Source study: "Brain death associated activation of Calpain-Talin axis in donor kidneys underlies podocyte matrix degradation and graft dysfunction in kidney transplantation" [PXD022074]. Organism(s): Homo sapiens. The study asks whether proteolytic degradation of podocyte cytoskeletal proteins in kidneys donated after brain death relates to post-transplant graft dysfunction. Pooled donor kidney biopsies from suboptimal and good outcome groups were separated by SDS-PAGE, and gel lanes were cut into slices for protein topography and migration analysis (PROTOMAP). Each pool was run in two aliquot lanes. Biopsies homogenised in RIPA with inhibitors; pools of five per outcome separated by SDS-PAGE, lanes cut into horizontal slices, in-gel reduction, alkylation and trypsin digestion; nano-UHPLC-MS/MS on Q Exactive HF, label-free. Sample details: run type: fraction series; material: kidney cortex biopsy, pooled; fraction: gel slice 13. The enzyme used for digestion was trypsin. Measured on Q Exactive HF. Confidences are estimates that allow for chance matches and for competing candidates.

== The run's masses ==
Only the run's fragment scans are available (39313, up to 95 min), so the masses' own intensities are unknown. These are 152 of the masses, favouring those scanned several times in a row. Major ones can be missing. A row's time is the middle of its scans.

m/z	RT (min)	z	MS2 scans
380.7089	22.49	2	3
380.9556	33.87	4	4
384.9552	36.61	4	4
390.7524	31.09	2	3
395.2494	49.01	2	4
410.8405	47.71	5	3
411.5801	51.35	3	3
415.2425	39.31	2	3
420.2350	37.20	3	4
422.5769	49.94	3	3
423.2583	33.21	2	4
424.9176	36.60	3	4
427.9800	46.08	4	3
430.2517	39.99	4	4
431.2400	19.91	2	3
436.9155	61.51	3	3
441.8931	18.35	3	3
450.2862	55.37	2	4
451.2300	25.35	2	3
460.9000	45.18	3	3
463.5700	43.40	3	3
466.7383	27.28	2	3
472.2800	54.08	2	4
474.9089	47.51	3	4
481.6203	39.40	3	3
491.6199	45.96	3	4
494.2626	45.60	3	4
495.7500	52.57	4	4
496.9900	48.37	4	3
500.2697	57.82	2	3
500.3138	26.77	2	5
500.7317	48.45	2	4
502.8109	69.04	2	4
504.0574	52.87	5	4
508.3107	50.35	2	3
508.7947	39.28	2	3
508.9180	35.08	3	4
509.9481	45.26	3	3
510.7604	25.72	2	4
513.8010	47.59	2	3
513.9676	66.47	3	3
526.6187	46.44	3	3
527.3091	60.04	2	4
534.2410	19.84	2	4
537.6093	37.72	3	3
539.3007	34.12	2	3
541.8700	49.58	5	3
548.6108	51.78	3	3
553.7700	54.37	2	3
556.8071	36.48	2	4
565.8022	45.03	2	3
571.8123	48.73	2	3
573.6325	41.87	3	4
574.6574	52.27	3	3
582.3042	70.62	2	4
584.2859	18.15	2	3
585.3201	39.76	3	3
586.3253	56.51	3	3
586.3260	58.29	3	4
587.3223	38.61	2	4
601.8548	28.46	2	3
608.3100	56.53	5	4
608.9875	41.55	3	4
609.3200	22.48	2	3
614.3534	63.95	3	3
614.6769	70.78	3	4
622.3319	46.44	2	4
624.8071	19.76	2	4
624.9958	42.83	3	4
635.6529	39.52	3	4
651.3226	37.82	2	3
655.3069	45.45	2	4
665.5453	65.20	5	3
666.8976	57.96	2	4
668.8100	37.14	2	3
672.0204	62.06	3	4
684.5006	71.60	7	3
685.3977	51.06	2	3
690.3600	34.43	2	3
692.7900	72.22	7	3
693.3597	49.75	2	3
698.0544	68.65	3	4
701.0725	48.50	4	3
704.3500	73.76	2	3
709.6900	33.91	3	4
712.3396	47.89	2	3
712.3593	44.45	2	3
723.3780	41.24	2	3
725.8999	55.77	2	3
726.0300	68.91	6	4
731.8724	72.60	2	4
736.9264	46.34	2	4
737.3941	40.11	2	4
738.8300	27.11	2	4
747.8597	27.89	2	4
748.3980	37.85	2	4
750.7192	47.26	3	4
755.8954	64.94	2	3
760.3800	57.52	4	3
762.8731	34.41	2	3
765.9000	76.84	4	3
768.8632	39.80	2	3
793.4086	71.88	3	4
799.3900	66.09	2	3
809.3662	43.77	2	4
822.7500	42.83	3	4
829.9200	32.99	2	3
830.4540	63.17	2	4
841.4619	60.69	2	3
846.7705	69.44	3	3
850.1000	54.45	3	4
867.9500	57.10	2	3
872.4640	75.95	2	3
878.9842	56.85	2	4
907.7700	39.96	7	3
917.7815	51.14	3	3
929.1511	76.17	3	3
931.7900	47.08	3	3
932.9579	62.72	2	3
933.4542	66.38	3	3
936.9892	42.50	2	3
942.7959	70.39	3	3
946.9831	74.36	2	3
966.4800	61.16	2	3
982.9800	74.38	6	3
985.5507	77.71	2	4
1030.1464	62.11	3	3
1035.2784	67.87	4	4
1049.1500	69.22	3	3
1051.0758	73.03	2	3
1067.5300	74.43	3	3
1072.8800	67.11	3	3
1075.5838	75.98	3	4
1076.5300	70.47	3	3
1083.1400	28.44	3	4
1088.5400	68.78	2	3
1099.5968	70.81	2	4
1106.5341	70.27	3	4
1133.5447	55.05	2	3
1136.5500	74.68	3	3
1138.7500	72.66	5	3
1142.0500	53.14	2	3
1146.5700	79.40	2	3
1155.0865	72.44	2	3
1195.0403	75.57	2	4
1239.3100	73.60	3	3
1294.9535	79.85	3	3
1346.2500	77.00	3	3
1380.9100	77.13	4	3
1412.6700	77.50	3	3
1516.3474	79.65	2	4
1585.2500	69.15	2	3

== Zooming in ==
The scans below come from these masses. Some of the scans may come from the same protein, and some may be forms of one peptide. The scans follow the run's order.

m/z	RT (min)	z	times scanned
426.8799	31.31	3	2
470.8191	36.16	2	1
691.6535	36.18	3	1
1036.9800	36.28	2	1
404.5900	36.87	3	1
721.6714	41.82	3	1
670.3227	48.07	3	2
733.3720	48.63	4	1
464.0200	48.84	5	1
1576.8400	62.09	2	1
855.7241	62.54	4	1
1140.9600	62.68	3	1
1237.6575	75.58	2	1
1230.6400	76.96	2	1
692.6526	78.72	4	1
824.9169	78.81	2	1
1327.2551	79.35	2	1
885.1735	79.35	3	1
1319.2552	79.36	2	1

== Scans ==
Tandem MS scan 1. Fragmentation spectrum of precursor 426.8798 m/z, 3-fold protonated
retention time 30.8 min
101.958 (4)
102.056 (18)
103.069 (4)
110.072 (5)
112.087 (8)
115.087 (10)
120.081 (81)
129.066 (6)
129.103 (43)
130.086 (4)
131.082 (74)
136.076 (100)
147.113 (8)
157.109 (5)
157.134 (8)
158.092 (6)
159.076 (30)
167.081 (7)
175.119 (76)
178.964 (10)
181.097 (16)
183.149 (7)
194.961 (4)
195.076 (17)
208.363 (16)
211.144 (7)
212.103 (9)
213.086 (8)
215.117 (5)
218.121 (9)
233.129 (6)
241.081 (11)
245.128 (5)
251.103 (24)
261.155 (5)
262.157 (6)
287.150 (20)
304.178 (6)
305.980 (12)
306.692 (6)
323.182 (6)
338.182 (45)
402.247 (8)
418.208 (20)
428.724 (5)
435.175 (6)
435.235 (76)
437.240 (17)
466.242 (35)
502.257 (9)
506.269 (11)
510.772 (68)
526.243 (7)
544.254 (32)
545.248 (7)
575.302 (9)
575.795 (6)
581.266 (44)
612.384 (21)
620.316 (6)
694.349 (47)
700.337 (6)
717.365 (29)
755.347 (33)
Possible identities:
* EEFRPNAPYR: 0.99
From: 4-aminobutyrate aminotransferase, mitochondrial (ABAT, P80404)
Fragment assignments: imm Y 136.076; imm F 120.081; y3 435.235; y1 175.119; y8^2 510.772; y2 338.182; b6-18 755.347; b4-18 544.254; y6 717.365; y3-17 418.208; a1 102.056; y7^2 437.240; b2-18 241.081; y4 506.269; y8-17^2 502.257; int PN 212.103; y3^2 218.121; imm R-17 112.087; y5 620.316; y6-17 700.337; y1-17 158.092; int FR 304.178; y1-18 157.109; y4-17^2 245.128; y7-17^2 428.724

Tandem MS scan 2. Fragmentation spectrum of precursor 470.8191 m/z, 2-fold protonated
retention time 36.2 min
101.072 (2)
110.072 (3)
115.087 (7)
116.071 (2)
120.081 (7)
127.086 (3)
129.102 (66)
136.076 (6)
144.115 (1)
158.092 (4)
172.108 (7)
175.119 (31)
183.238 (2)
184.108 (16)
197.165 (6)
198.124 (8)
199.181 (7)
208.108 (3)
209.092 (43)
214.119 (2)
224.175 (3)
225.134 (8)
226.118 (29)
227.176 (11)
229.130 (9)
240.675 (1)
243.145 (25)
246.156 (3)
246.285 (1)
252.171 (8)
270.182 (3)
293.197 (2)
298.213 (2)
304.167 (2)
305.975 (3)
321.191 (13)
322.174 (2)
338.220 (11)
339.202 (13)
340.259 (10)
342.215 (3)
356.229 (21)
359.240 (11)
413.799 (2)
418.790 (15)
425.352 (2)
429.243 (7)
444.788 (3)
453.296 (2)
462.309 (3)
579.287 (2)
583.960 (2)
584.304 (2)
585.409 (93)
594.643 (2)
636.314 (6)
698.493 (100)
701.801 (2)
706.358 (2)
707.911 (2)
Possible identities:
* NKLILIAR: 0.99
From: 4-aminobutyrate aminotransferase, mitochondrial (ABAT, P80404)
Fragment assignments: y6 698.493; y5 585.409; y1 175.119; b2-17 226.118; b2 243.145; b3 356.229; b3-17 339.202; b3-18 338.220; y3 359.240; int LI 227.176; int LIL 340.259; y2-17 229.130; b2-18 225.134; int LI-28 199.181; y1-17 158.092; y3-17 342.215; parent-17^2 462.309; y2 246.156; y7^2 413.799; int LIA 298.213

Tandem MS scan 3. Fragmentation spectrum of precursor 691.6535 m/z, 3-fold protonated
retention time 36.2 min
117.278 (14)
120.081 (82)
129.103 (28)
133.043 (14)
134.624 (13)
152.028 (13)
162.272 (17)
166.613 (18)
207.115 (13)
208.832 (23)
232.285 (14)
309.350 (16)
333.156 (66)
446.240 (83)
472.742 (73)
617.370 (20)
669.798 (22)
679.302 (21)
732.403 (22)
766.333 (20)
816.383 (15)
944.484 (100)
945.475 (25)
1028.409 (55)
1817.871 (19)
Possible identities:
* GRGTFC[Carbamidomethyl]SFDTPDDSIRNK: 0.90
From: 4-aminobutyrate aminotransferase, mitochondrial (ABAT, P80404)
Fragment assignments: y8 944.484; imm F 120.081; y8^2 472.742; y1-18 129.103; y6 732.403; b6 679.302; b7 766.333; y5 617.370; imm C(cam) 133.043

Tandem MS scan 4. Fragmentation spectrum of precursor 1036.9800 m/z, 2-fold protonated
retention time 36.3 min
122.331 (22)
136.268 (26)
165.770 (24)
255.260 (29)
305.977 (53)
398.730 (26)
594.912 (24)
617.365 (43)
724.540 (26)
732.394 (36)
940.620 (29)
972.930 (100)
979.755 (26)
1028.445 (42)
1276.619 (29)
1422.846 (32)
Possible identities:
* GRGTFC[Carbamidomethyl]SFDTPDDSIRNK: 0.60
* another sequence or form: 0.40
From: 4-aminobutyrate aminotransferase, mitochondrial (ABAT, P80404), if the peptide is right
Fragment assignments: y5 617.365; b9 1028.445; y6 732.394

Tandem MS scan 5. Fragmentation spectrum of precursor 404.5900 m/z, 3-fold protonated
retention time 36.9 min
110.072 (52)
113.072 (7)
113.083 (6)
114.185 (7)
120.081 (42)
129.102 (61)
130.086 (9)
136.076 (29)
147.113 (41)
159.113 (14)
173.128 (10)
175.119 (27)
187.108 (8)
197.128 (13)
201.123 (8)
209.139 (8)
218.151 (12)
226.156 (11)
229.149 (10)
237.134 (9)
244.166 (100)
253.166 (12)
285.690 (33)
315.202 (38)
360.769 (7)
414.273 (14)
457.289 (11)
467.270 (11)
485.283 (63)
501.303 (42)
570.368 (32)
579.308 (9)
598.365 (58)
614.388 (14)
Possible identities:
* LRQSLLSVAPK: 0.90
From: 4-aminobutyrate aminotransferase, mitochondrial (ABAT, P80404)
Fragment assignments: y2 244.166; b4 485.283; y1-18 129.102; b5 598.365; y5 501.303; y1 147.113; y3 315.202; a5 570.368; y4 414.273; int SV-28 159.113; y6 614.388; b2-17 253.166; a4 457.289; b4-18 467.270; y2-18 226.156; int SL-28 173.128; y1-17 130.086; int SV 187.108; int SL 201.123

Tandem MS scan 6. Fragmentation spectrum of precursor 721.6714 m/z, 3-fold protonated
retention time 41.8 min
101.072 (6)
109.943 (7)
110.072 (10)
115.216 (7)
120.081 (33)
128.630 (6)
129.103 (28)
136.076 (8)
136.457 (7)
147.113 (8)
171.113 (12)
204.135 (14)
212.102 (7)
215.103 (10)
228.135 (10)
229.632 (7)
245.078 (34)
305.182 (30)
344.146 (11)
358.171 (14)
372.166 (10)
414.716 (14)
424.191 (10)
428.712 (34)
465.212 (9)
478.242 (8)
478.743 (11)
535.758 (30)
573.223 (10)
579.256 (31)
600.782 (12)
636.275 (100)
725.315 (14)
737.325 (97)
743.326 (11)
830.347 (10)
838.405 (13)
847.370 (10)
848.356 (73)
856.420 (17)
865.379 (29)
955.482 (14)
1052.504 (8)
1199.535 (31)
Possible identities:
* [Acetyl]-KHGC[Carbamidomethyl]AFLVDEVQTGGGC[Carbamidomethyl]TGK: 0.90
From: 4-aminobutyrate aminotransferase, mitochondrial (ABAT, P80404)
Fragment assignments: y7 636.275; y8 737.325; y9-17 848.356; b7^2 428.712; int DE 245.078; imm F 120.081; y6 579.256; b10 1199.535; b9^2 535.758; y3 305.182; y9 865.379; y1-18 129.103; b7 856.420; b6-18 725.315; b8 955.482; y2 204.135; b7-18 838.405; b1 171.113; int VDE 344.146; b6 743.326; int VQ 228.135; imm H 110.072; int VD 215.103; y9-18 847.370; y9-18^2 424.191; b6^2 372.166; y4 465.212; b9-18 1052.504; b8^2 478.242; y1 147.113; imm Q 101.072

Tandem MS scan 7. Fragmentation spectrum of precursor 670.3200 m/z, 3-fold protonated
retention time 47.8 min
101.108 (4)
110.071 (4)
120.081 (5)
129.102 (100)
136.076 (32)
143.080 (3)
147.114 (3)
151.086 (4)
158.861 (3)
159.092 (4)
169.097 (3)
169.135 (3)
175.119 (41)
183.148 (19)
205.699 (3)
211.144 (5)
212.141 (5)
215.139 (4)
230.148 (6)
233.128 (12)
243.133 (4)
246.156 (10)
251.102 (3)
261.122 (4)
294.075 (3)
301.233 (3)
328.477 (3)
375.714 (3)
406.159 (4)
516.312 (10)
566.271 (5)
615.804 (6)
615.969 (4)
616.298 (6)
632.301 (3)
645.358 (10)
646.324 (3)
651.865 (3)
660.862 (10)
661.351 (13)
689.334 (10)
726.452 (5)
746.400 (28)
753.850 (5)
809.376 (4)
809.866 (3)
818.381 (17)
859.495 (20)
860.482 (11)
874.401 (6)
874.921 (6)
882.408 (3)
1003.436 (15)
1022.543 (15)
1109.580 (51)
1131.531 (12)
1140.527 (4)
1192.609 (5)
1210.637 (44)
Possible identities:
* YPLEEFVKENQQEEAR: 0.90
From: 4-aminobutyrate aminotransferase, mitochondrial (ABAT, P80404)
Fragment assignments: y1 175.119; imm Y 136.076; y13^2 818.381; y8 1003.436; a2 233.128; y9 1131.531; b11^2 689.334; y2 246.156; y10^2 615.804; y14^2 874.921; y7 874.401; b10-18^2 616.298; y12^2 753.850; imm F 120.081; y9^2 566.271; b13-17^2 809.376; imm K 101.108; y15^3 615.969; int EEF 406.159; b2 261.122; b14^2 882.408; y13-17^2 809.866

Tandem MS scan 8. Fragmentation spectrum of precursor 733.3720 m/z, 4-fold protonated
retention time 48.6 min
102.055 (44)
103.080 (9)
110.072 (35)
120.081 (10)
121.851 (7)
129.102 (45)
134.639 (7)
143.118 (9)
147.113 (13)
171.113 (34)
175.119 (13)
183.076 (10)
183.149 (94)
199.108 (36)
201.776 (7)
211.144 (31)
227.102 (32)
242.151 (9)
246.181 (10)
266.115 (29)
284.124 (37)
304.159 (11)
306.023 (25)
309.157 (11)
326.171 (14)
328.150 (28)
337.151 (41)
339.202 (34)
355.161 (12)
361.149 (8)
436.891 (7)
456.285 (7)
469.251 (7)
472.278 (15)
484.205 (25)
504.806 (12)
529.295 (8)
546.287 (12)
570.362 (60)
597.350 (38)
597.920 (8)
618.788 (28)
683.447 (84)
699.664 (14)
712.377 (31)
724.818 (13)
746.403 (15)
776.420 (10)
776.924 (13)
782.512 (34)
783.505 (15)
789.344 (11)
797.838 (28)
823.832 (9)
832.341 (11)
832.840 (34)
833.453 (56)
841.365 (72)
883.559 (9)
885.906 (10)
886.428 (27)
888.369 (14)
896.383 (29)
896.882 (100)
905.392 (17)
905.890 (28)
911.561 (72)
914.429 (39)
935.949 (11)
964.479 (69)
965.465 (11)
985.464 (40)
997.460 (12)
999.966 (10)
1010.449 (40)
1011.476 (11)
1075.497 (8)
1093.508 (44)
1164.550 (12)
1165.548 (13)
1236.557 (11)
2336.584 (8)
Possible identities:
* KTVAGIIVEPIQSEGGDNHASDDFFRK: 0.99
From: 4-aminobutyrate aminotransferase, mitochondrial (ABAT, P80404)
Fragment assignments: y16-17^2 896.882; int PI-28 183.149; b7 683.447; b9 911.561; y15^2 841.365; b19-18^2 964.479; b6 570.362; y1-18 129.102; imm E 102.055; y18^2 1010.449; y8 985.464; y7 914.429; y4 597.350; int EP-28 199.108; imm H 110.072; int PIQ 339.202; b8 782.512; y15-17^2 832.840; int VA 171.113; int EP 227.102; y5 712.377; int PI 211.144; y16-18^2 896.383; y16^2 13C 905.890; y14^2 797.838; y10^2 618.788; y16^2 905.392; int VEP 326.171; y1 147.113; y13-17^2 724.818; b10^2 504.806; y14-17^2 789.344; y10 1236.557; imm F 120.081; int VA-28 143.118; int IQ 242.151; a9 883.559; b9^2 456.285

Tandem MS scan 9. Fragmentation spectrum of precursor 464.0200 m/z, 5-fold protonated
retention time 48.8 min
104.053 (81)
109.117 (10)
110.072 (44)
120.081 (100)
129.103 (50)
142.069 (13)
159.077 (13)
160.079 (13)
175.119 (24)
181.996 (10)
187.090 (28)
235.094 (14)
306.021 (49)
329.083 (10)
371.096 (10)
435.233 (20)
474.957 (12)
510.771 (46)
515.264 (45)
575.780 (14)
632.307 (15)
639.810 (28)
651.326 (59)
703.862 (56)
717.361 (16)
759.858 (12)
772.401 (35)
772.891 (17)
Possible identities:
* MMTGGFFHKEEFRPNAPYR as its M+1 isotope: 0.99
From: 4-aminobutyrate aminotransferase, mitochondrial (ABAT, P80404)
Fragment assignments: imm F 120.081; imm M 104.053; y16^3 651.326; y11^2 703.862; y8^2 510.771; y12^3 515.264; imm H 110.072; y12^2 772.401; y10^2 639.810; y1 175.119; y3 435.233; y6 717.361; y15^3 632.307; a2 235.094; int TG 159.077

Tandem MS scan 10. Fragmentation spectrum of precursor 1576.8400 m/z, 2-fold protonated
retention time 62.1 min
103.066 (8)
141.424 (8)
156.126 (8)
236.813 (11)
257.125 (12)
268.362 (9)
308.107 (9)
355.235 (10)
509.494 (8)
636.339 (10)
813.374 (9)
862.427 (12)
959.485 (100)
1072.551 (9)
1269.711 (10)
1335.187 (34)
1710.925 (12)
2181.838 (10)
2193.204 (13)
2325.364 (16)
Possible identities:
* LIQQPQN[Deamidated]ASMFVNRPALGILPPENFVEK as its M+1 isotope: 0.25
* LIQQPQNASMFVN[Deamidated]RPALGILPPENFVEK as its M+1 isotope: 0.25
* LIQQPQ[Deamidated]NASMFVNRPALGILPPENFVEK as its M+1 isotope: 0.05
* another sequence or form: 0.45
From: 4-aminobutyrate aminotransferase, mitochondrial (ABAT, P80404), if the peptide is right
Fragment assignments (top candidate): y8 959.485; y24^2 1335.187; b20 2193.204; y7 862.427; int QQ 257.125; b3 355.235; y5 636.339; y9 1072.551

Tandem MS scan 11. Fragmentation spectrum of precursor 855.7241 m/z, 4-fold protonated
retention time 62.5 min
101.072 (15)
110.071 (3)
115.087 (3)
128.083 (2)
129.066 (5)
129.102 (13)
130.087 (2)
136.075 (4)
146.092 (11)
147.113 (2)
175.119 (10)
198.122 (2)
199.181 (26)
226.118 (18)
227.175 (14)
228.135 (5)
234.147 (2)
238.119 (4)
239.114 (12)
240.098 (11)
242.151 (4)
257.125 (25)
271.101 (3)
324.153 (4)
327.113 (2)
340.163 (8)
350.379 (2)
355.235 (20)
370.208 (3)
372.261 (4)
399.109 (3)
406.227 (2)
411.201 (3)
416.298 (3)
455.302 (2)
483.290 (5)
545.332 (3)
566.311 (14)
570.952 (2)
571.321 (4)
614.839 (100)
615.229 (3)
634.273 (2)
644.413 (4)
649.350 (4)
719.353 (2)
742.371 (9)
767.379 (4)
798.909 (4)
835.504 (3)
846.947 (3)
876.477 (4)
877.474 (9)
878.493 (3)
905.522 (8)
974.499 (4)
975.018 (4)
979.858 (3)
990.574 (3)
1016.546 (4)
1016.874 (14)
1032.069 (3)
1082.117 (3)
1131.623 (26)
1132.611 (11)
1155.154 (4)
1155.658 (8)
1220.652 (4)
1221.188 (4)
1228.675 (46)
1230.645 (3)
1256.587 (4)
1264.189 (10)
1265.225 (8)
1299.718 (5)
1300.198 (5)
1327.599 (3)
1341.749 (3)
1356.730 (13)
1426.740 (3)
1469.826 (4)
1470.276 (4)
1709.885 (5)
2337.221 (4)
Possible identities:
* LIQQPQNASMFVNRPALGILPPENFVEKLR: 0.99
From: 4-aminobutyrate aminotransferase, mitochondrial (ABAT, P80404)
Fragment assignments: y10^2 614.839; y10 1228.675; y9 1131.623; a2 199.181; int QQ 257.125; b3 355.235; int QP 226.118; imm Q 101.072; b2 227.175; y9^2 566.311; y24^2 1356.730; y22^2 1264.189; y1 175.119; y7 905.522; y20^2 13C 1155.658; int PQN 340.163; b4 483.290; y23^2 1299.718; b18-18^2 974.499; y8-18 1016.546; y5 644.413; y20^2 1155.154; b18-17^2 975.018; int PPE 324.153; int IQ 242.151; y3 416.298; int IQQ 370.208; int PQNA 411.201; y11 1341.749; y26^3 979.858; y4 545.332; int QP-28 198.122

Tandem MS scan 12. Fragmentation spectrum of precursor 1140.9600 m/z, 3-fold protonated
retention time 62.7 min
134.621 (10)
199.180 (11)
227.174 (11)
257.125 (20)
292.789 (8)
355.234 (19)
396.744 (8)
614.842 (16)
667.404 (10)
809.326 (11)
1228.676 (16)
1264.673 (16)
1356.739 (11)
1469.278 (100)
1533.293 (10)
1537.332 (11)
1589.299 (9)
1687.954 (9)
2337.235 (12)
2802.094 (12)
Possible identities:
* LIQQPQNASMFVNRPALGILPPENFVEKLR as its M+1 isotope: 0.55
* another sequence or form: 0.45
From: 4-aminobutyrate aminotransferase, mitochondrial (ABAT, P80404), if the peptide is right
Fragment assignments: y26^2 1469.278; int QQ 257.125; b3 355.234; y10 1228.676; y10^2 614.842; y24^2 1356.739; b2 227.174; a2 199.180; y27^2 1533.293

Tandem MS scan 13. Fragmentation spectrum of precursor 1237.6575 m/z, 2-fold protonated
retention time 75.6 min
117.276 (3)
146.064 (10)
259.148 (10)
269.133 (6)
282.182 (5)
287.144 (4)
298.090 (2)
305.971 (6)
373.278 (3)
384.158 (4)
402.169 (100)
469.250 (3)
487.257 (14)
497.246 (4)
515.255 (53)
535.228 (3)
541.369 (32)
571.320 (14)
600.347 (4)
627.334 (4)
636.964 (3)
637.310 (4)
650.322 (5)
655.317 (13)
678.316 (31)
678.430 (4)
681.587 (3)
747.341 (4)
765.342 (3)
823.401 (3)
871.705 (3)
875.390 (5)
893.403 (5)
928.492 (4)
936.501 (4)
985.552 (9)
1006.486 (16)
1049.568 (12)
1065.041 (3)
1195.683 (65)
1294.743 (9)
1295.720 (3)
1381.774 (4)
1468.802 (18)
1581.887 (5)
Possible identities:
* [Delta:H(2)C(2)]-M[Oxidation]LDLYSQISSVPIGYSHPALLK: 0.90
From: 4-aminobutyrate aminotransferase, mitochondrial (ABAT, P80404)
Fragment assignments: b3 402.169; y11 1195.683; b4 515.255; y5 541.369; b5 678.316; y14 1468.802; b8 1006.486; a4 487.257; int PIGYSH 655.317; a1 146.064; a2 259.148; y9 985.552; y12 1294.743; b2-18 269.133; b7-18 875.390; a5 650.322; y15 1581.887; b7 893.403; int PAL 282.182; y6 678.430; b4-18 497.246; b3-18 384.158; b2 287.144; y13 1381.774; b6-18 747.341; b6 765.342; y3 373.278

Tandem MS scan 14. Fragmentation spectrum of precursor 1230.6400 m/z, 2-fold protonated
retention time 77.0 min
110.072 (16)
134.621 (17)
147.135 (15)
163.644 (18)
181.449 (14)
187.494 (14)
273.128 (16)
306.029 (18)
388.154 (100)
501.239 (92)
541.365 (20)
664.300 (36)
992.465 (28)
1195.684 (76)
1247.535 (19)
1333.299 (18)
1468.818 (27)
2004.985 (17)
Possible identities:
* [Formyl]-MLDLYSQISSVPIGYSHPALLK: 0.40
* another sequence or form: 0.60
From: 4-aminobutyrate aminotransferase, mitochondrial (ABAT, P80404), if the peptide is right
Fragment assignments: b3 388.154; b4 501.239; y11 1195.684; b5 664.300; b8 992.465; y14 1468.818; y5 541.365; b2 273.128; imm H 110.072

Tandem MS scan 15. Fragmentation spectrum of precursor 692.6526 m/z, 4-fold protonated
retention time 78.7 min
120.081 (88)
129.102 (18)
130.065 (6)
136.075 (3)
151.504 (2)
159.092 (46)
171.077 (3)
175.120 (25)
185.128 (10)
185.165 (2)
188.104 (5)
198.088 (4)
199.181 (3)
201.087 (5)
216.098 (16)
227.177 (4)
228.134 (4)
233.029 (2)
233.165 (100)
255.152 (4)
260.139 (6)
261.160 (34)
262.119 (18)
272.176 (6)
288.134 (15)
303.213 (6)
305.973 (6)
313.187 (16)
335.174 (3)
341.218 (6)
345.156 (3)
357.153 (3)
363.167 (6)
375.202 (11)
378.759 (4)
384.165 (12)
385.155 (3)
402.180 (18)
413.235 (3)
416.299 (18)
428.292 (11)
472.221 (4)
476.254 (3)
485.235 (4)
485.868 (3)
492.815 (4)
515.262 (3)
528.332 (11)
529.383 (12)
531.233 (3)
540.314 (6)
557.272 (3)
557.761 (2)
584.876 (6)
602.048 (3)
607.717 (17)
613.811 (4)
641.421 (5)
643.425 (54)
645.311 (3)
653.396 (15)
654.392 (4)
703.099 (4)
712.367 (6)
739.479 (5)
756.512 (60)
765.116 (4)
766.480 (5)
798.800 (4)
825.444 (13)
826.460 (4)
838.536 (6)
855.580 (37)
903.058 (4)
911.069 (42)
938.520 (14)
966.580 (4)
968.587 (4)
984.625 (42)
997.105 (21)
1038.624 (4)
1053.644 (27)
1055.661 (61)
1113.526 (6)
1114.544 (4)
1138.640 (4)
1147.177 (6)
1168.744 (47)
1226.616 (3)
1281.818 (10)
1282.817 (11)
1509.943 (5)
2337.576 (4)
Possible identities:
* IFNTWLGDPSKNLLLAEVINIIKR: 0.99
From: 4-aminobutyrate aminotransferase, mitochondrial (ABAT, P80404)
Fragment assignments: a2 233.165; imm F 120.081; y9 1055.661; y6 756.512; y5 643.425; y10 1168.744; imm W 159.092; y8 984.625; y16^2 911.069; y7 855.580; b2 261.160; y19^2 1053.644; y1 175.120; y18^2 997.105; int NTW 402.180; y3 416.299; int FN 262.119; y16^3 607.717; int PSK 313.187; int NT 216.098; int TW 288.134; int PSKNLL 653.396; int NTW-18 384.165; y4 529.383; y7^2 428.292; y11 13C 1282.817; b3 375.202; y9^2 528.332; y11 1281.818; int LA 185.128; int PSKNL 540.314; int TW-28 260.139; int NLL 341.218; y10^2 584.876; int FNT 363.167; y2 303.213; y6-17 739.479; y11^2 641.421; int NT-28 188.104; int AE 201.087; int NT-18 198.088; y6^2 378.759; y17^2 968.587; y9-17 1038.624; int LL 227.177; int WLGD 472.221; int NL 228.134; y8^2 492.815; int LL-28 199.181; int NTWL 515.262; b5-17 645.311; b4 476.254; int FNT-18 345.156

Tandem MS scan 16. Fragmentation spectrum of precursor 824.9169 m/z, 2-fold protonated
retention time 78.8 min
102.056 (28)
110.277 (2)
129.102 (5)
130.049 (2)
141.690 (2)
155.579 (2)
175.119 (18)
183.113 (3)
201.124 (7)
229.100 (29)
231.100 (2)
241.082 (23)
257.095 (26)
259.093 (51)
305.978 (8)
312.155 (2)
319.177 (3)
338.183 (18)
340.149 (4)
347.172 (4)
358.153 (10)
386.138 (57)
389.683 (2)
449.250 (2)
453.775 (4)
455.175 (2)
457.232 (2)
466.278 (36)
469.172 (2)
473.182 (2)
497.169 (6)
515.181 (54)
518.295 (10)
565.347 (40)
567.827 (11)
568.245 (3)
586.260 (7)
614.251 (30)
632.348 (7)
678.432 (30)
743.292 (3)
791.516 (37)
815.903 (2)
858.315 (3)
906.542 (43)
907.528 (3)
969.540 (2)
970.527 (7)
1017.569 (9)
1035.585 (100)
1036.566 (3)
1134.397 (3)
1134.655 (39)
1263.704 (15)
Possible identities:
* C[Pyro-carbamidomethyl]LEEVEDLIVKYR: 0.75
* another sequence or form: 0.25
From: 4-aminobutyrate aminotransferase, mitochondrial (ABAT, P80404), if the peptide is right
Fragment assignments: y8 1035.585; b3 386.138; b4 515.181; int EE 259.093; y7 906.542; y4 565.347; y9 1134.655; y6 791.516; y3 466.278; b5 614.251; y5 678.432; a2 229.100; imm E 102.056; b2 257.095; int EE-18 241.082; y2 338.183; y1 175.119; y10 1263.704; y9^2 567.827; y8^2 518.295; y8-18 1017.569; y10^2 632.348; b4-18 497.169; y7^2 453.775; b7 858.315; b6 743.292; y3-17 449.250; int EE-28 231.100; int VEDL 457.232

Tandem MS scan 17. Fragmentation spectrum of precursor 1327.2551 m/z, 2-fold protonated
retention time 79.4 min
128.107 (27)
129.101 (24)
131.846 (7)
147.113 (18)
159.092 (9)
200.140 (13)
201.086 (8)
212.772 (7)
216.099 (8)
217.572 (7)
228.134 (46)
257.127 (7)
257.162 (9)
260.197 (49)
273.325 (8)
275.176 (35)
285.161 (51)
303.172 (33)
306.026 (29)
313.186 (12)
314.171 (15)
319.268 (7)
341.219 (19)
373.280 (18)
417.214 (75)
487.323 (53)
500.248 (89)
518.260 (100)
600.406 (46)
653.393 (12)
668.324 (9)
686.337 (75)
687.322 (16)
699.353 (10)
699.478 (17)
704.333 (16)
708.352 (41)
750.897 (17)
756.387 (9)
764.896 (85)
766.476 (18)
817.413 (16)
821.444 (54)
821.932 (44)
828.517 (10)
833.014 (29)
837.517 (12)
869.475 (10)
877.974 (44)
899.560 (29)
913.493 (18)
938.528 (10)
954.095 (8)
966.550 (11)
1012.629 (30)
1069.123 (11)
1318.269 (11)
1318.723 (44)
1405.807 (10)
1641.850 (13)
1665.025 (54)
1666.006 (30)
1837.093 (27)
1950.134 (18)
Possible identities:
* [Acetyl]-IFNTWLGDPSKNLLLAEVINIIK: 0.80
* another sequence or form: 0.20
From: 4-aminobutyrate aminotransferase, mitochondrial (ABAT, P80404), if the peptide is right
Fragment assignments: b4 518.260; b4-18 500.248; b13^2 764.896; b3 417.214; b5-18 686.337; b14^2 821.444; y15 1665.025; y4 487.323; b2-18 285.161; y2 260.197; y5 600.406; int NL 228.134; b15^2 877.974; parent-17^2 1318.723; b12^2 708.352; a2 275.176; b2 303.172; y9 1012.629; y8 899.560; y15^2 833.014; a1 128.107; y17 1837.093; y1-18 129.101; int NLL 341.219; b16^2 913.493; y3 373.280; y18 1950.134; y1 147.113; y6 699.478; b6 817.413; b5-17 687.322; b5 704.333; int LAE 314.171; int NL-28 200.140; b14 1641.850; int PSK 313.186; int PSKNLL 653.393; parent-18^2 1318.269; b15-17^2 869.475; y7 828.517; b12-18^2 699.353; b13-17^2 756.387; imm W 159.092; int NT 216.099; int AE 201.086

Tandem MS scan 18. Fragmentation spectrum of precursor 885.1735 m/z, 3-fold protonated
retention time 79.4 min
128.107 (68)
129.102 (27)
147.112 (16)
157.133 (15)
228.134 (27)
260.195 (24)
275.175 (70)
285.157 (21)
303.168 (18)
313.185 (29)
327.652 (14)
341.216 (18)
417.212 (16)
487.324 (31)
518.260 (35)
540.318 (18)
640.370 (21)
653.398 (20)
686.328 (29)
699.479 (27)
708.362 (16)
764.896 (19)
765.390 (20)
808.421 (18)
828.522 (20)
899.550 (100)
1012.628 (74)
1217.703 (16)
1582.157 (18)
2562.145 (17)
Possible identities:
* [Acetyl]-IFNTWLGDPSKNLLLAEVINIIK: 0.90
From: 4-aminobutyrate aminotransferase, mitochondrial (ABAT, P80404)
Fragment assignments: y8 899.550; y9 1012.628; a2 275.175; a1 128.107; b4 518.260; y4 487.324; int PSK 313.185; b5-18 686.328; int NL 228.134; y1-18 129.102; y6 699.479; y2 260.195; b2-18 285.157; int PSKNLL 653.398; y7 828.522; b13^2 764.896; int NLL 341.216; b2 303.168; b12^2 708.362; b3 417.212; y1 147.112

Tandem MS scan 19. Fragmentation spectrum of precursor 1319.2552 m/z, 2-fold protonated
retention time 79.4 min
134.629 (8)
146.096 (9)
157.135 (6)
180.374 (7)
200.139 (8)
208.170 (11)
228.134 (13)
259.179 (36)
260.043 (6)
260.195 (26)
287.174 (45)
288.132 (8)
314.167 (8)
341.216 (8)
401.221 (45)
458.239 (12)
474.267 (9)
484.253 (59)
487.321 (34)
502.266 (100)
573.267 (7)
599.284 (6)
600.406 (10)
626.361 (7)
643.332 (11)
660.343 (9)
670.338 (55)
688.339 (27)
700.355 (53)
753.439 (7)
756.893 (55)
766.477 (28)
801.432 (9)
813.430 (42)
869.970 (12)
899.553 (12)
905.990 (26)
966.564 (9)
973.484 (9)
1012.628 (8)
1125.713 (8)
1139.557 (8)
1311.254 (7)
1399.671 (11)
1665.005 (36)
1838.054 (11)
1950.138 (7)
Against scan 18, the neutral mass is about 16.00 Da lighter. Shared peaks include scan 18's y2, y4, y8 and y9. Shifted by that mass, divided by the ion's charge: scan 18's b4 to 502.266, b12^2 to 700.355, b13^2 to 756.893.
Possible identities:
* [Delta:H(2)C(2)]-IFNTWLGDPSKNLLLAEVINIIK: 0.90
From: 4-aminobutyrate aminotransferase, mitochondrial (ABAT, P80404)
Fragment assignments: b4 502.266; b4-18 484.253; b5-18 670.338; b13^2 756.893; b12^2 700.355; b3 401.221; b2 287.174; b14^2 813.430; y15 1665.005; a2 259.179; y4 487.321; b5 688.339; y2 260.195; int NL 228.134; b15^2 869.970; y8 899.553; int TWLG 458.239; b11^2 643.332; y5 600.406; a5 660.343; b8 973.484; a4 474.267; y18-18^2 966.564; b6 801.432; y9 1012.628; int NLL 341.216; int LAE 314.167; b10-18 1139.557; int TW 288.132; int NL-28 200.139; y10 1125.713; y18 1950.138

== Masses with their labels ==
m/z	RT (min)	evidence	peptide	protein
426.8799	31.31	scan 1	EEFRPNAPYR	ABAT
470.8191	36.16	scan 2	NKLILIAR	ABAT
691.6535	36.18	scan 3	GRGTFC[Carbamidomethyl]SFDTPDDSIRNK	ABAT
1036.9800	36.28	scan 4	GRGTFC[Carbamidomethyl]SFDTPDDSIRNK (uncertain)	ABAT, if the peptide is right
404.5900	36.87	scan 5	LRQSLLSVAPK	ABAT
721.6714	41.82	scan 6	[Acetyl]-KHGC[Carbamidomethyl]AFLVDEVQTGGGC[Carbamidomethyl]TGK	ABAT
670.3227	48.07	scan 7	YPLEEFVKENQQEEAR	ABAT
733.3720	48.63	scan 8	KTVAGIIVEPIQSEGGDNHASDDFFRK	ABAT
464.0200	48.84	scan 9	MMTGGFFHKEEFRPNAPYR as its M+1 isotope	ABAT
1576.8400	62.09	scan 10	LIQQPQN[Deamidated]ASMFVNRPALGILPPENFVEK as its M+1 isotope (only a guess)	ABAT, if the peptide is right
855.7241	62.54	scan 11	LIQQPQNASMFVNRPALGILPPENFVEKLR	ABAT
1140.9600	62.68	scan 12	LIQQPQNASMFVNRPALGILPPENFVEKLR as its M+1 isotope (uncertain)	ABAT, if the peptide is right
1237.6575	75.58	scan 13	[Delta:H(2)C(2)]-M[Oxidation]LDLYSQISSVPIGYSHPALLK	ABAT
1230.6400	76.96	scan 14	[Formyl]-MLDLYSQISSVPIGYSHPALLK (only a guess)	ABAT, if the peptide is right
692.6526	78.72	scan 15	IFNTWLGDPSKNLLLAEVINIIKR	ABAT
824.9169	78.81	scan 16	C[Pyro-carbamidomethyl]LEEVEDLIVKYR (uncertain)	ABAT, if the peptide is right
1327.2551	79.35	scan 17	[Acetyl]-IFNTWLGDPSKNLLLAEVINIIK (uncertain)	ABAT, if the peptide is right
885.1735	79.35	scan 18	[Acetyl]-IFNTWLGDPSKNLLLAEVINIIK	ABAT
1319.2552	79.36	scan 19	[Delta:H(2)C(2)]-IFNTWLGDPSKNLLLAEVINIIK	ABAT

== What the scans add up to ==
- Scans 1, 2, 3, 5, 6, 7, 8, 9, 11, 13, 15, 18 and 19: 12 peptides of 4-aminobutyrate aminotransferase, mitochondrial (ABAT, P80404). These scans cover residues 93-153, 253-268, 285-311, 318-337, 359-401 and 435-458 of its 500 residues. Scans 4, 10, 12, 14, 16 and 17 may belong here too.